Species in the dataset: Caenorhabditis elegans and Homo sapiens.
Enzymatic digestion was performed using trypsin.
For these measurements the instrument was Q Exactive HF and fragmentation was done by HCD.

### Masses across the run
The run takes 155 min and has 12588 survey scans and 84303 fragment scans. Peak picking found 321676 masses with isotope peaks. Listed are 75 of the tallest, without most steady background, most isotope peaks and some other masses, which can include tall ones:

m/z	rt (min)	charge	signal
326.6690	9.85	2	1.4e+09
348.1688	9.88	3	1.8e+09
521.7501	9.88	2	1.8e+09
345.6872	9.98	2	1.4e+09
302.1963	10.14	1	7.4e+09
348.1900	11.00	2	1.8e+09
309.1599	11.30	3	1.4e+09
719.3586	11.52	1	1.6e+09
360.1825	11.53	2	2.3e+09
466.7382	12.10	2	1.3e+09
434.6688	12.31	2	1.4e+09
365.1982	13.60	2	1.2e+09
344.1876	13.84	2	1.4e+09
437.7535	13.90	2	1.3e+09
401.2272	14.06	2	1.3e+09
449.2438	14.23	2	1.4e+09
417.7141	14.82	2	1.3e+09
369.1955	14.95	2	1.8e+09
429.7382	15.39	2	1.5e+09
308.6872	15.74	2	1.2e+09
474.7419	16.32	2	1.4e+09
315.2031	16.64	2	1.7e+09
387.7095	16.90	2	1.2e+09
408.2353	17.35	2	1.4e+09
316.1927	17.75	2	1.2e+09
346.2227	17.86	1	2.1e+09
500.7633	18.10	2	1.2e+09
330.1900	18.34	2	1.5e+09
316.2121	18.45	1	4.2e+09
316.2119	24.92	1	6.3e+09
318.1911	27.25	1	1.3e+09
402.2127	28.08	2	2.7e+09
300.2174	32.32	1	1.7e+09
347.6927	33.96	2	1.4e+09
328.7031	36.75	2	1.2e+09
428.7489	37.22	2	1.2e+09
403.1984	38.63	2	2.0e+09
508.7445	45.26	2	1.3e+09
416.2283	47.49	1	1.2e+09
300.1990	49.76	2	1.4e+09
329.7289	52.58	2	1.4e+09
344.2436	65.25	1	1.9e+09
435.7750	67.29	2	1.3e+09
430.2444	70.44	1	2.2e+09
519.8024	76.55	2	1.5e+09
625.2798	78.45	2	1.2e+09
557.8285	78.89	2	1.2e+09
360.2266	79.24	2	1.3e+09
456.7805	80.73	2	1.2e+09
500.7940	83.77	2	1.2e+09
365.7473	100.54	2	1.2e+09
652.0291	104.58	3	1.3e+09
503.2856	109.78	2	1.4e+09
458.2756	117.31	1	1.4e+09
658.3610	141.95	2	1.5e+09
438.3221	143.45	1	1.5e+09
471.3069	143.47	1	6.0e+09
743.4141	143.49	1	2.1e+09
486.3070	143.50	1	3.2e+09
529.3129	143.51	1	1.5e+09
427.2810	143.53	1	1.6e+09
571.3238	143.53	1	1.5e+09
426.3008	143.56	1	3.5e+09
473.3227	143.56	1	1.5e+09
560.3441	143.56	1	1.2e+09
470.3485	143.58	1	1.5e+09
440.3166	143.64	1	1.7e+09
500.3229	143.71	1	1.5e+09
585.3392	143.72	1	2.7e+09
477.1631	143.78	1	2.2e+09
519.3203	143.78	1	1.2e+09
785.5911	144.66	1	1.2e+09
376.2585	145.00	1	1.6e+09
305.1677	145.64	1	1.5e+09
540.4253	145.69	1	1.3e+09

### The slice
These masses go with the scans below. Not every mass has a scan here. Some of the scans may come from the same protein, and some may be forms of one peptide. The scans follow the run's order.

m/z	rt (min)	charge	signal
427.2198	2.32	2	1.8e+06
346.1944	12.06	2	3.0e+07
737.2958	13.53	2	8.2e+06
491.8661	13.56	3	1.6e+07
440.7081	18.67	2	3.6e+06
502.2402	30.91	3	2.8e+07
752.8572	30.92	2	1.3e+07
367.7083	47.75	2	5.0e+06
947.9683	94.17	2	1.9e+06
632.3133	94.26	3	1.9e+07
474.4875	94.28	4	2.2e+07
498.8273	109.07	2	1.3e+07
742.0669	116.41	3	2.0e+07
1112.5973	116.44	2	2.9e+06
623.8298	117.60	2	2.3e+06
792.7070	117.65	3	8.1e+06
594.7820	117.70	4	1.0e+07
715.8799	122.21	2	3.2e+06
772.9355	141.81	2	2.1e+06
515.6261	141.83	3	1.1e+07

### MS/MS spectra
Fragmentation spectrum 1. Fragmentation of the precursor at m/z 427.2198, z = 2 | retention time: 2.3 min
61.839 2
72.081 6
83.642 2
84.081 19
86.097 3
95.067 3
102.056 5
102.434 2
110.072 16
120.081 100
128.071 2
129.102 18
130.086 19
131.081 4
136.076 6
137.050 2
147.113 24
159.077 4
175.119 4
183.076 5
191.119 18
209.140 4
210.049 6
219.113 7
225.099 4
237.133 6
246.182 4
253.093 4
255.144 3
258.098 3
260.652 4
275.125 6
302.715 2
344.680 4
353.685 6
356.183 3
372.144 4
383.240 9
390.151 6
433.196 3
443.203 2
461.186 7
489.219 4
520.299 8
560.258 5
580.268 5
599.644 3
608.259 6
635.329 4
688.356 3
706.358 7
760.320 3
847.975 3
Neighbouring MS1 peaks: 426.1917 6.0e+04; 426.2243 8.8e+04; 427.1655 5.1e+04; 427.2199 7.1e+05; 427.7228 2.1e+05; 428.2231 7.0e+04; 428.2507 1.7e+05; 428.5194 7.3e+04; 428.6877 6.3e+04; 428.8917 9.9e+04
Proposed peptide: FADHHVK
P(correct): 99%
Not ruled out: none found
Fragment assignments:
72.081 immonium V
84.081 immonium K-NH3
110.072 immonium H
120.081 immonium F
129.102 y1-H2O
130.086 y1-NH3
147.113 y1
191.119 a2
209.140 internal HV-CO
219.113 b2
225.099 internal DH-CO
237.133 internal HV
246.182 y2
253.093 internal DH
260.652 y4^2+
275.125 internal HH
344.680 y6-H2O^2+
353.685 y6^2+
383.240 y3
390.151 internal DHH
461.186 internal ADHH
489.219 internal DHHV
520.299 y4
608.259 b5
635.329 y5
688.356 y6-H2O
706.358 y6

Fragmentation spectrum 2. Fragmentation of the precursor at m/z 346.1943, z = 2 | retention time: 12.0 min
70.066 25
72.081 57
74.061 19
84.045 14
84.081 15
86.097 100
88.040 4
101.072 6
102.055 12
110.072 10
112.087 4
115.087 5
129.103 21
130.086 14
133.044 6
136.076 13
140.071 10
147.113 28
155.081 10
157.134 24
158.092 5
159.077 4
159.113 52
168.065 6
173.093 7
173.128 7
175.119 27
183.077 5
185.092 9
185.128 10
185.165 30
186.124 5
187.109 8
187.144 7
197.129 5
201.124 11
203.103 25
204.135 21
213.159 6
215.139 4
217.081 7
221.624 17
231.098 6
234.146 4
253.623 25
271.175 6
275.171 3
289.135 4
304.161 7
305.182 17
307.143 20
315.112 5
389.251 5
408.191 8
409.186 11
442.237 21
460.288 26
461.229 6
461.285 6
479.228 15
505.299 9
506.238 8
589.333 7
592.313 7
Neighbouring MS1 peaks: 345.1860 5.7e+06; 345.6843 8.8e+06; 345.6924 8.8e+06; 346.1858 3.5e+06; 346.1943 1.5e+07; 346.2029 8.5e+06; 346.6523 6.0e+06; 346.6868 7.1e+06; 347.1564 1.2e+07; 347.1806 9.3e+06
Proposed peptide: VIM[Oxidation]GAGK
P(correct): 80%
Not ruled out: none found
Fragment assignments:
72.081 immonium V
84.081 immonium K-NH3
86.097 immonium L/I
129.103 y1-H2O
130.086 y1-NH3
147.113 y1
185.165 a2
186.124 y2-H2O
187.109 y2-NH3
204.135 y2
213.159 b2
275.171 y3
479.228 y5
592.313 y6

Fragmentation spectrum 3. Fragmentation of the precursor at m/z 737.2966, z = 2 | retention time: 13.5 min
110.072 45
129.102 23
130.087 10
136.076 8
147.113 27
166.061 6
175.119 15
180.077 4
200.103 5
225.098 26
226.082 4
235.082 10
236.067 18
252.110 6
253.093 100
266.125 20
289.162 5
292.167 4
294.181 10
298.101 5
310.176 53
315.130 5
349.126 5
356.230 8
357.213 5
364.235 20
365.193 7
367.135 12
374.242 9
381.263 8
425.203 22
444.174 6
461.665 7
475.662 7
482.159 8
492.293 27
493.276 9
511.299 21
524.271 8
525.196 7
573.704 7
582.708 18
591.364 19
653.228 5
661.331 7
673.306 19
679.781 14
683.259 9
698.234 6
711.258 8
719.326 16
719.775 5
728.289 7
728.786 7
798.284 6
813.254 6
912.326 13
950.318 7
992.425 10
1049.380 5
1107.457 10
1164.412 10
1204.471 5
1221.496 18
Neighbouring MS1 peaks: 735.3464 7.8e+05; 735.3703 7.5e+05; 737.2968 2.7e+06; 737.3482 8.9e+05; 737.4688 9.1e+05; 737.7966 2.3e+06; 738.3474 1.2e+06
Proposed peptide: DHNDGNC[Carbamidomethyl]HVDYK
P(correct): 99%
Not ruled out: none found
Fragment assignments:
110.072 immonium H
129.102 y1-H2O
130.087 y1-NH3
136.076 immonium Y
147.113 y1
225.098 a2
235.082 b2-H2O
252.110 internal HN
253.093 b2
292.167 y2-H2O
310.176 y2
349.126 b3-H2O
367.135 b3
425.203 y3
475.662 b8^2+
482.159 b4
524.271 y4
525.196 b9^2+
573.704 b10-H2O^2+
582.708 b10^2+
653.228 b6
661.331 y5
679.781 y11^2+
728.289 precursor-H2O^2+
728.786 precursor-NH3^2+
813.254 b7
950.318 b8
992.425 y8
1049.380 b9
1107.457 y9
1164.412 b10
1204.471 y10-NH3
1221.496 y10

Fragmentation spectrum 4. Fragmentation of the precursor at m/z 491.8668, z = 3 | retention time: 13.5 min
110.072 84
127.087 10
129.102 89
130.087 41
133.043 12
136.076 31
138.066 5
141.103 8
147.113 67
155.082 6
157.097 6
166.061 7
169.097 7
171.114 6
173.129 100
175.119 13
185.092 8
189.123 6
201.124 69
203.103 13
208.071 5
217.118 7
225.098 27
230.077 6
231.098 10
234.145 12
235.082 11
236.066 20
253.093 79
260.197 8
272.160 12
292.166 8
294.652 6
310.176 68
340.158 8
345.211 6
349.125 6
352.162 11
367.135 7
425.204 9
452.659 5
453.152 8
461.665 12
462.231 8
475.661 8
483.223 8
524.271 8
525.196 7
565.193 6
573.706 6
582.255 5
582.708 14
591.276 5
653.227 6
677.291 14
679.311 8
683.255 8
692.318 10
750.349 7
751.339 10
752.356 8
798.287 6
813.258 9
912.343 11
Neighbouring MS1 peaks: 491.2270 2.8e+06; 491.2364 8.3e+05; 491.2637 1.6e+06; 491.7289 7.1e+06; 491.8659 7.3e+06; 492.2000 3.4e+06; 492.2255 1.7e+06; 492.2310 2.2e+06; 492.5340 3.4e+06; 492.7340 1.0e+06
Same neutral mass as scan 3, at another charge and at about the same time. Recurring here: scan 3's b7, b8^2+, b9^2+, b10^2+, y1, y2, y3 and y4.
Proposed peptide: DHNDGNC[Carbamidomethyl]HVDYK
P(correct): 99%
Not ruled out: none found
Fragment assignments:
110.072 immonium H
129.102 y1-H2O
130.087 y1-NH3
133.043 immonium C(cam)
136.076 immonium Y
147.113 y1
225.098 a2
230.077 internal ND
235.082 b2-H2O
253.093 b2
292.166 y2-H2O
310.176 y2
349.125 b3-H2O
352.162 internal HVD
367.135 b3
425.204 y3
475.661 b8^2+
524.271 y4
525.196 b9^2+
573.706 b10-H2O^2+
582.708 b10^2+
653.227 b6
813.258 b7

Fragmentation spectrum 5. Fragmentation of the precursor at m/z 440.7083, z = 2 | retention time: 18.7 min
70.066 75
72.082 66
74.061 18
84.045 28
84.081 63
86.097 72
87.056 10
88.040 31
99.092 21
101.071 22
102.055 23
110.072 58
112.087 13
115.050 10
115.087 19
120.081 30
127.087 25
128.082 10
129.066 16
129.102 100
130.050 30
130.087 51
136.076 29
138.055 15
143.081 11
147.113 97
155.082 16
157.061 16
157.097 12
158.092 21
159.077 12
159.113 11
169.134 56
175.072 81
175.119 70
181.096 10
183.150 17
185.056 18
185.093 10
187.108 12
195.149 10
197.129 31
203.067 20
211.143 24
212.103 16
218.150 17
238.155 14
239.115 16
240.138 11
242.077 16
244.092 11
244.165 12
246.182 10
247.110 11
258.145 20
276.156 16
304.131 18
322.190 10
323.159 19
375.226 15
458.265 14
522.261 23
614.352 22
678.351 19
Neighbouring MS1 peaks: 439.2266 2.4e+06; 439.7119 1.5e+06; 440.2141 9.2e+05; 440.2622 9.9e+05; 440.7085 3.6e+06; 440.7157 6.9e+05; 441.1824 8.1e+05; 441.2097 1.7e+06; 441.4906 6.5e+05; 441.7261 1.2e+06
Proposed peptide: DSGVM[Oxidation]VEK
P(correct): 99%
Not ruled out: none found
Fragment assignments:
72.082 immonium V
84.045 immonium E-H2O
84.081 immonium K-NH3
88.040 a1
102.055 immonium E
129.102 y1-H2O
130.087 y1-NH3
147.113 y1
175.072 a2
185.056 b2-H2O
203.067 b2
242.077 b3-H2O
258.145 y2-H2O
276.156 y2
304.131 internal GVM[Oxidation]
375.226 y3
458.265 y4-CH4SO
522.261 y4
614.352 y6-CH4SO
678.351 y6

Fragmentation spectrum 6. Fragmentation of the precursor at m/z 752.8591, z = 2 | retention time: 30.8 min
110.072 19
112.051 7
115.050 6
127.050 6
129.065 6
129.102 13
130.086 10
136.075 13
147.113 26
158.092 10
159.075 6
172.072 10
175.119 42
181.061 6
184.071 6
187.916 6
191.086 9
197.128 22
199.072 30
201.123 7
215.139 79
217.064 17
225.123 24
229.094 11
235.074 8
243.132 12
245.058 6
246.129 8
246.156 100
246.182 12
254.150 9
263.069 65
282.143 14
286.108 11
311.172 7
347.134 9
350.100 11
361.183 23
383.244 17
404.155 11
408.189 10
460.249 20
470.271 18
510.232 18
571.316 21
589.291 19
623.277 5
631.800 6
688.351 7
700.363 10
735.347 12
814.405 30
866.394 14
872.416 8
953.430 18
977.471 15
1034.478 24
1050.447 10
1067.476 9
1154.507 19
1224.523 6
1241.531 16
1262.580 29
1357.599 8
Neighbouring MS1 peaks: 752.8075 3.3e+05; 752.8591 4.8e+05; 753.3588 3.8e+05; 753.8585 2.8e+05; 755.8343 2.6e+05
Proposed peptide: ELGGNGYNETSHVK
P(correct): 99%
Not ruled out: none found
Fragment assignments:
110.072 immonium H
129.102 y1-H2O
130.086 y1-NH3
136.075 immonium Y
147.113 y1
215.139 a2
225.123 b2-H2O
229.094 internal GGN
243.132 b2
246.182 y2
282.143 b3-H2O
383.244 y3
470.271 y4
510.232 b6-H2O
571.316 y5
623.277 y12-NH3^2+
631.800 y12^2+
700.363 y6
814.405 y7
977.471 y8
1034.478 y9
1241.531 b12-H2O
1262.580 y12
Looks chimeric with: M[Oxidation]DSSNSNYEVDAR, 2+, precursor 752.31. Ions: y1 175.119, y2 246.156, b2 263.069, b3 350.100, y3 361.183, y4 460.249, y5 589.291, y8 953.430, y9 1067.476, y10 1154.507

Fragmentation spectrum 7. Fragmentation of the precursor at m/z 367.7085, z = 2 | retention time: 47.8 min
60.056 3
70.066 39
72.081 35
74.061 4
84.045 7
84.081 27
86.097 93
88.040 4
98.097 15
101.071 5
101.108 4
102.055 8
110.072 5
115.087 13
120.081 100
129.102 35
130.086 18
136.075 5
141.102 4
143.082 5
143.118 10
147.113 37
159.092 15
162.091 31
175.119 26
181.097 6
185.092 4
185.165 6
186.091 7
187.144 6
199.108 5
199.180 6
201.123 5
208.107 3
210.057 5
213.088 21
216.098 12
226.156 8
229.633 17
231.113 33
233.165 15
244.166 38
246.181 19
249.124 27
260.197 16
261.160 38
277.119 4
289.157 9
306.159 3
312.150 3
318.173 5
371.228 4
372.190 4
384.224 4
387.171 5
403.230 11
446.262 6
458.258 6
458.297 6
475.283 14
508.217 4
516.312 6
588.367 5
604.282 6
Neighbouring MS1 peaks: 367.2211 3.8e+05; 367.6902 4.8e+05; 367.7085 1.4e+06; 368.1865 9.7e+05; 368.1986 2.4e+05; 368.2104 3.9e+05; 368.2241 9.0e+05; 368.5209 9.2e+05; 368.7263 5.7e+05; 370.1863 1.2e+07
Proposed peptide: unknown

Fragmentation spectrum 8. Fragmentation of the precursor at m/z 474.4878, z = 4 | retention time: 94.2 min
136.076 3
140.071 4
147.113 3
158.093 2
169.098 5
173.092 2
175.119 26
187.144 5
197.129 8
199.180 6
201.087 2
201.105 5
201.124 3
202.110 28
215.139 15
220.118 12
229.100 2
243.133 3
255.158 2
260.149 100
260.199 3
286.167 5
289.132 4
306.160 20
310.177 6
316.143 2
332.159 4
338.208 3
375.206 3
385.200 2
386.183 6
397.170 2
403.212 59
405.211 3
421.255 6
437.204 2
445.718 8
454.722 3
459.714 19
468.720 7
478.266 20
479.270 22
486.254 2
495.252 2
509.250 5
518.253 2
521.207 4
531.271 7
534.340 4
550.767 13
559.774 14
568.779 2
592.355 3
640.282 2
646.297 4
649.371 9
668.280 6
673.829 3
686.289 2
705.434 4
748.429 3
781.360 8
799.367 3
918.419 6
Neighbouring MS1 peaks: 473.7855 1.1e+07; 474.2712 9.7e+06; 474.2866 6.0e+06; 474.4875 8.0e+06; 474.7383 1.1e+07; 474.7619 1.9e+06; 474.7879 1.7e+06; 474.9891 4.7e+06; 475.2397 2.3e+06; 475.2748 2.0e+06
Proposed peptide: ETGNHFIHVTLDGAPMR
P(correct): 99%
Not ruled out: none found
Fragment assignments:
158.093 y1-NH3
169.098 internal AP
175.119 y1
187.144 internal TL-CO
197.129 internal TL-H2O
201.105 internal PM-CO
201.124 internal VT
202.110 y3^2+
215.139 internal TL
229.100 internal PM
289.132 y2-NH3
306.160 y2
385.200 y3-H2O
386.183 y3-NH3
403.212 y3
459.714 b8-H2O^2+
468.720 b8^2+
509.250 b9-H2O^2+
518.253 b9^2+
521.207 b5-H2O
531.271 y5
559.774 b10-H2O^2+
568.779 b10^2+
646.297 y6
668.280 b6-H2O
673.829 b12-H2O^2+
686.289 b6
781.360 b7-H2O
799.367 b7
918.419 b8-H2O

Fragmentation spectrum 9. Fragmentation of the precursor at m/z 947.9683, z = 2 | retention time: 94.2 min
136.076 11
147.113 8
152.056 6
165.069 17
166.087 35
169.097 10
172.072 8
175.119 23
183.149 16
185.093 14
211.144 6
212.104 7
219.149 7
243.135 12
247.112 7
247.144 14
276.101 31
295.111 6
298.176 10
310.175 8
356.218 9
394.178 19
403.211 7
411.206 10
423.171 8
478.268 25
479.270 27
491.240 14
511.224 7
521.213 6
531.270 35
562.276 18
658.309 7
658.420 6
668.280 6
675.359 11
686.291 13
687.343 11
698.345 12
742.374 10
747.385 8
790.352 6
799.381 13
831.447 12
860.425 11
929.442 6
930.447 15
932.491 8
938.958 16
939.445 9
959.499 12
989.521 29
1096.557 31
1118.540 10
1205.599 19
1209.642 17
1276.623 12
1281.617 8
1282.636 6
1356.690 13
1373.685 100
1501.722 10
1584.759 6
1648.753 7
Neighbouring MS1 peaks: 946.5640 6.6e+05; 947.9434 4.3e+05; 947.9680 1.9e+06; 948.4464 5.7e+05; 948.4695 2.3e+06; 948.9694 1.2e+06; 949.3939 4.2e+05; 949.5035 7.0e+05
Same neutral mass as scan 8, at another charge and at about the same time. The peaks in common include that scan's b6, b7, y1, y3 and y5.
Proposed peptide: ETGNHFIHVTLDGAPMR
P(correct): 99%
Not ruled out: none found
Fragment assignments:
175.119 y1
403.211 y3
521.213 b5-H2O
531.270 y5
668.280 b6-H2O
686.291 b6
747.385 y13^2+
799.381 b7
860.425 y8
938.958 precursor-H2O^2+
939.445 precursor-NH3^2+
959.499 y9
1096.557 y10
1118.540 b10-H2O
1209.642 y11
1356.690 y12

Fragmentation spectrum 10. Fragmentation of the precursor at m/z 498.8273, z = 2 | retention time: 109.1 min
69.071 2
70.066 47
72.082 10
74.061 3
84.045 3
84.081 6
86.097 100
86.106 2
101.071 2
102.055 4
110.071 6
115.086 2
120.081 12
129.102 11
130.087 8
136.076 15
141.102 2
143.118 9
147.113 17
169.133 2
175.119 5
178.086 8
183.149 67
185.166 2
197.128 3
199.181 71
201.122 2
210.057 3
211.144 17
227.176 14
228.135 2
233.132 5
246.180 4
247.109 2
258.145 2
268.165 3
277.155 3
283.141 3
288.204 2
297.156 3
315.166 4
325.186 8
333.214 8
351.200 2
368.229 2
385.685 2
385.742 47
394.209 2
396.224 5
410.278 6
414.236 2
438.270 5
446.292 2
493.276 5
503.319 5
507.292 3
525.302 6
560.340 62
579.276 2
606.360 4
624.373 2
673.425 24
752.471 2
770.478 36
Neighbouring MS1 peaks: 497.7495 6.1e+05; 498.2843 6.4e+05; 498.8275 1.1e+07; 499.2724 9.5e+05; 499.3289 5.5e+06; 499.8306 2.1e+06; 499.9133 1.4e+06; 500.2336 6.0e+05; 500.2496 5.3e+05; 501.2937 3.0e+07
Proposed peptide: IIPIGGISVK
P(correct): 98%
Not ruled out: none found
Fragment assignments:
70.066 immonium P
72.082 immonium V
84.081 immonium K-NH3
86.097 immonium L/I
129.102 y1-H2O
130.087 y1-NH3
147.113 y1
183.149 internal IP-CO
199.181 a2
201.122 internal IS
211.144 internal IP
227.176 b2
228.135 internal IGG
246.180 y2
258.145 internal GIS
268.165 internal PIG
315.166 internal GGIS
325.186 internal PIGG
333.214 y3
385.742 y8^2+
438.270 internal PIGGI
503.319 y5
525.302 internal PIGGIS
560.340 y6
673.425 y7
752.471 y8-H2O
770.478 y8

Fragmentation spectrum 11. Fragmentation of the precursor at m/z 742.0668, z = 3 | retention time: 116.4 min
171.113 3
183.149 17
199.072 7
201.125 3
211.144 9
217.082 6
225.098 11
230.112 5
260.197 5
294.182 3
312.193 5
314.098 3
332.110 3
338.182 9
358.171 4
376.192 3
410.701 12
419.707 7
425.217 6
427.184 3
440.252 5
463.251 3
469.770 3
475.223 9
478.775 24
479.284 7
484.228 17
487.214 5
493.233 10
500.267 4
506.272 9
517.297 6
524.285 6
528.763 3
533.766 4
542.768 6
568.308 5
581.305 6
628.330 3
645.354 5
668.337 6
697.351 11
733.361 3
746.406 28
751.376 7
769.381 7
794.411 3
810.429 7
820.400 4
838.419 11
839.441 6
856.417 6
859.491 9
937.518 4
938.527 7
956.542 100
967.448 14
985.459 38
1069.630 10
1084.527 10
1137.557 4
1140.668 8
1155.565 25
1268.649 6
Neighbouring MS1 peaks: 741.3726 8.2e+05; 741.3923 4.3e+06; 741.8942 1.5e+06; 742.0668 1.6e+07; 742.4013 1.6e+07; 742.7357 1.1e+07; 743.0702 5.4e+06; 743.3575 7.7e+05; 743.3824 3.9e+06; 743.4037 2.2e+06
Proposed peptide: SHLSVGSTSEVALPITQQELK
P(correct): 99%
Not ruled out: none found
Fragment assignments:
171.113 internal VA
183.149 internal LP-CO
199.072 internal SE-H2O
201.125 internal LS
211.144 internal LP
217.082 internal SE
225.098 b2
230.112 internal TQ
260.197 y2
294.182 internal PIT-H2O
312.193 internal PIT
338.182 b3
358.171 internal TQQ
376.192 b8-H2O^2+
419.707 b9-H2O^2+
425.217 b4
440.252 internal PITQ
469.770 y8-H2O^2+
478.775 y8^2+
484.228 b10-H2O^2+
487.214 internal TQQE
493.233 b10^2+
500.267 y4-NH3
506.272 b5-H2O
517.297 y4
524.285 b5
533.766 b11-H2O^2+
542.768 b11^2+
568.308 internal PITQQ
581.305 b6
628.330 y5-NH3
645.354 y5
668.337 b7
697.351 internal PITQQE
746.406 y6
751.376 b8-H2O
769.381 b8
856.417 b9
859.491 y7
938.527 y8-H2O
956.542 y8
967.448 b10-H2O
985.459 b10
1069.630 y9
1084.527 b11
1137.557 b12-H2O
1140.668 y10
1155.565 b12
1268.649 b13

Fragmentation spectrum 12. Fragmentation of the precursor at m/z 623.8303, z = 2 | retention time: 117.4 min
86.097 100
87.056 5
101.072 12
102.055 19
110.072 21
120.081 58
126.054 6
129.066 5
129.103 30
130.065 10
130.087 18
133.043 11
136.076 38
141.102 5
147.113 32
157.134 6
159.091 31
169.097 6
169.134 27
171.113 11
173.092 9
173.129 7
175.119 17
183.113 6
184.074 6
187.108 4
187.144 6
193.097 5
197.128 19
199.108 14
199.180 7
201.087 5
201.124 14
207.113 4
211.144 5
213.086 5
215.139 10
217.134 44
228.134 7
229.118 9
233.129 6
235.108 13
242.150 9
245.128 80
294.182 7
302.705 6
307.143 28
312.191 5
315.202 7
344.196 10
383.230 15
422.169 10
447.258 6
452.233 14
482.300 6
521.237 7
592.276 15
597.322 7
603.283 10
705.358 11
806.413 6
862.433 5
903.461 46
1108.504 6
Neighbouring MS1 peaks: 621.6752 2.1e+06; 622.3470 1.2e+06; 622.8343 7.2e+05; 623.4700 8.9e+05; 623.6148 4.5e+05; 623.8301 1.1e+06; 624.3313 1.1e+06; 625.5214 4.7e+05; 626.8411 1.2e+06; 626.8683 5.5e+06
Proposed peptide: FPVPTIAVDC[Carbamidomethyl]K
P(correct): 99%
Not ruled out: none found
Fragment assignments:
86.097 immonium L/I
120.081 immonium F
129.103 y1-H2O
130.087 y1-NH3
133.043 immonium C(cam)
147.113 y1
169.134 internal PV-CO
171.113 internal AV
187.144 internal TI-CO
197.128 internal PV
199.108 internal PT
215.139 internal TI
217.134 a2
245.128 b2
294.182 internal PVP
307.143 y2
312.191 internal PTI
344.196 b3
383.230 internal PTIA
422.169 y3
452.233 y8^2+
482.300 internal PTIAV
521.237 y4
592.276 y5
597.322 internal PTIAVD
705.358 y6
806.413 y7
903.461 y8

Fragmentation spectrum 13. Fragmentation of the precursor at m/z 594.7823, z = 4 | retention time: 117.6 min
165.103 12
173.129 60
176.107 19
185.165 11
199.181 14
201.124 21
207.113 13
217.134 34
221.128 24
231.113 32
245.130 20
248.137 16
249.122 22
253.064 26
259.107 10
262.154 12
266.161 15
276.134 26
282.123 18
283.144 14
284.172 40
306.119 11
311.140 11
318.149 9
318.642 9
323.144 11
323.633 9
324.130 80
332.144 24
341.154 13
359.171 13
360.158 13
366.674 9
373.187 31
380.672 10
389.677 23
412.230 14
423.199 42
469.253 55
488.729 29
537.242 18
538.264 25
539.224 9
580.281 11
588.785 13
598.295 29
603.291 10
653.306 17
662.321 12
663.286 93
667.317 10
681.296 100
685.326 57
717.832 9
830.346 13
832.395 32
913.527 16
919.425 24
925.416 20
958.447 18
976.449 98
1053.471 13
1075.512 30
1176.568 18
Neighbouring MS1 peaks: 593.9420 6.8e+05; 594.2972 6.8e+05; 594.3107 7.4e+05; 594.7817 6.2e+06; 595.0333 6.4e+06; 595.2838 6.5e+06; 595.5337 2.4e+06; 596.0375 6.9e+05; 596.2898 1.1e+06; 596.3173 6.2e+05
Proposed peptide: DAHVNGSPFQFTVGSFSEGGAHK
P(correct): 99%
Not ruled out: none found
Fragment assignments:
173.129 internal TV-CO
201.124 internal TV
217.134 internal PF-CO
221.128 internal FT-CO
231.113 internal FT-H2O
245.130 internal PF
248.137 internal FQ-CO
249.122 internal FT
266.161 y2-H2O
276.134 internal FQ
284.172 y2
306.119 b3-H2O
323.144 internal GGAH
324.130 b3
332.144 b7-H2O^2+
341.154 b7^2+
373.187 internal PFQ
380.672 b8-H2O^2+
389.677 b8^2+
412.230 y4
423.199 b4
469.253 y5
488.729 y10^2+
537.242 b5
538.264 y11^2+
580.281 y6-H2O
588.785 y12^2+
598.295 y6
662.321 y13^2+
663.286 b7-H2O
667.317 y7-H2O
681.296 b7
685.326 y7
717.832 y14-NH3^2+
832.395 y8
919.425 y9
925.416 b9
958.447 y10-H2O
976.449 y10
1053.471 b10
1075.512 y11
1176.568 y12

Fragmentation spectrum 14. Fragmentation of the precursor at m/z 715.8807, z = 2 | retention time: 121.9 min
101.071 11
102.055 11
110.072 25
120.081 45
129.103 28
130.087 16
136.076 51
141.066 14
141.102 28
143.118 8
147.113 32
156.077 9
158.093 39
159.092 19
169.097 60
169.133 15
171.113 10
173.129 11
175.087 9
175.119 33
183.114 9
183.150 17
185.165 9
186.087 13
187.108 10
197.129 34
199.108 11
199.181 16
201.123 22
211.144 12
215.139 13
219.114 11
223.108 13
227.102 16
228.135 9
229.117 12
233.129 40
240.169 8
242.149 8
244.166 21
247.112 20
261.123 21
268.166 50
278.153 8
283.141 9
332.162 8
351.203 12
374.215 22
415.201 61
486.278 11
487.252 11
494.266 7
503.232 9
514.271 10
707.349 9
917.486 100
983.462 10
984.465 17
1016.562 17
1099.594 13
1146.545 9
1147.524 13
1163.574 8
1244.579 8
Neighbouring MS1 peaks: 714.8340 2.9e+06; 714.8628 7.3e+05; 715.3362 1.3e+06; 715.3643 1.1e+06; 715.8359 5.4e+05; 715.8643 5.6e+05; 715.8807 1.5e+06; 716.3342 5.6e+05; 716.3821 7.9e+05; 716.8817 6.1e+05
Proposed peptide: PAVM[Oxidation]VPLFADQAR
P(correct): 99%
Not ruled out: none found
Fragment assignments:
101.071 immonium Q
120.081 immonium F
141.102 a2
143.118 internal AV-CO
158.093 y1-NH3
169.097 b2
169.133 internal VP-CO
171.113 internal AV
175.119 y1
183.150 internal PL-CO
197.129 internal VP
211.144 internal PL
219.114 internal FA
240.169 a3
247.112 internal VM[Oxidation]
268.166 b3
351.203 b4-CH4SO
374.215 y3
415.201 b4
486.278 a5
514.271 b5
707.349 y6
917.486 y8
1016.562 y9
1099.594 y10-CH4SO

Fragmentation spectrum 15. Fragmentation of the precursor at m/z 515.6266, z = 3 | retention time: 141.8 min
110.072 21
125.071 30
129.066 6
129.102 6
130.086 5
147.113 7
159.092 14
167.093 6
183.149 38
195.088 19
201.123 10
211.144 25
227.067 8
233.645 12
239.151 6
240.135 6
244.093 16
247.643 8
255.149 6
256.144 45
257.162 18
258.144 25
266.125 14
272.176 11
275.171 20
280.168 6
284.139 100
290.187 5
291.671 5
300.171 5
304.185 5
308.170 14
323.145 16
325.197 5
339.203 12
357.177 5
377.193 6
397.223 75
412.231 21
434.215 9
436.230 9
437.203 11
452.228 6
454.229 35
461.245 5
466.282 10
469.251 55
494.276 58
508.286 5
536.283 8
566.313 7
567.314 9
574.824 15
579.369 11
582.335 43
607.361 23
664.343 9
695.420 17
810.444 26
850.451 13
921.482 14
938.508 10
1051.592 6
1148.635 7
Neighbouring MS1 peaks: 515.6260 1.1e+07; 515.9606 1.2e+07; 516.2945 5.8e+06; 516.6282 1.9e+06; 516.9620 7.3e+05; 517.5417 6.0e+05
Proposed peptide: PWLPLQDLLGHQK
P(correct): 99%
Not ruled out: none found
Fragment assignments:
110.072 immonium H
129.102 y1-H2O
130.086 y1-NH3
147.113 y1
159.092 immonium W
167.093 internal GH-CO
183.149 internal LP-CO
195.088 internal GH
211.144 internal LP
244.093 internal QD
256.144 a2
257.162 y2-H2O
258.144 y2-NH3
266.125 b2-H2O
272.176 internal WL-CO
275.171 y2
284.139 b2
291.671 y5^2+
300.171 internal WL
308.170 internal LGH
323.145 internal GHQ
339.203 internal PLQ
357.177 internal LQD
397.223 b3
412.231 y3
436.230 internal LGHQ
452.228 y4-NH3
454.229 internal PLQD
461.245 y8-NH3^2+
466.282 a4
469.251 y4
494.276 b4
566.313 y10-NH3^2+
567.314 internal PLQDL
574.824 y10^2+
579.369 a5
582.335 y5
607.361 b5
695.420 y6
810.444 y7
850.451 b7
921.482 y8-NH3
938.508 y8
1051.592 y9
1148.635 y10

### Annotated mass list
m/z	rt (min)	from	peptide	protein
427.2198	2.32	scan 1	FADHHVK	fln-1
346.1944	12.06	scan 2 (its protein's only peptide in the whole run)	VIM[Oxidation]GAGK (uncertain)	ZBTB7C, if the peptide is right (rests on one peptide)
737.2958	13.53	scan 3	DHNDGNC[Carbamidomethyl]HVDYK	fln-1
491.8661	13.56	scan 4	DHNDGNC[Carbamidomethyl]HVDYK	fln-1
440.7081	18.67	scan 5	DSGVM[Oxidation]VEK	ugt-58
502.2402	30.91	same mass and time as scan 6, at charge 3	ELGGNGYNETSHVK	fln-1
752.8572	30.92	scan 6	ELGGNGYNETSHVK	fln-1
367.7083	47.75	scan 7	no label	-
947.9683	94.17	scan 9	ETGNHFIHVTLDGAPMR	fln-1
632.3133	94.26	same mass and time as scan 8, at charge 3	ETGNHFIHVTLDGAPMR	fln-1
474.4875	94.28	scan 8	ETGNHFIHVTLDGAPMR	fln-1
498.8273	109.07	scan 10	IIPIGGISVK	ugt-22
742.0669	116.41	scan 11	SHLSVGSTSEVALPITQQELK	fln-1
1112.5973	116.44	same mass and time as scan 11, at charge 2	SHLSVGSTSEVALPITQQELK	fln-1
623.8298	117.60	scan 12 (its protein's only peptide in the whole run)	FPVPTIAVDC[Carbamidomethyl]K	pigx-1 (rests on one peptide)
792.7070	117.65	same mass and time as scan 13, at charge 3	DAHVNGSPFQFTVGSFSEGGAHK	fln-1
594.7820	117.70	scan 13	DAHVNGSPFQFTVGSFSEGGAHK	fln-1
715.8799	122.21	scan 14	PAVM[Oxidation]VPLFADQAR	ugt-22
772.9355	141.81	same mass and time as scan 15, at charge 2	PWLPLQDLLGHQK	ugt-58
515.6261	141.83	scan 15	PWLPLQDLLGHQK	ugt-58

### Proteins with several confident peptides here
- Scans 1, 3, 4, 6, 8, 9, 11 and 13: 6 peptides of Calponin-homology (CH) domain-containing protein (fln-1, U4PBJ9). These scans cover residues 1575-1595, 1734-1740, 1834-1856, 1903-1914, 2013-2029 and 2135-2148 of its 2259 residues.
- Scans 5 and 15: 2 peptides of Putative UDP-glucuronosyltransferase ugt-58 (ugt-58, Q20086). These scans cover residues 348-360 and 403-410 of its 533 residues.
- Scans 10 and 14: 2 peptides of UDP-glucuronosyltransferase (ugt-22, Q9U3Q6). These scans cover residues 273-282 and 394-406 of its 534 residues.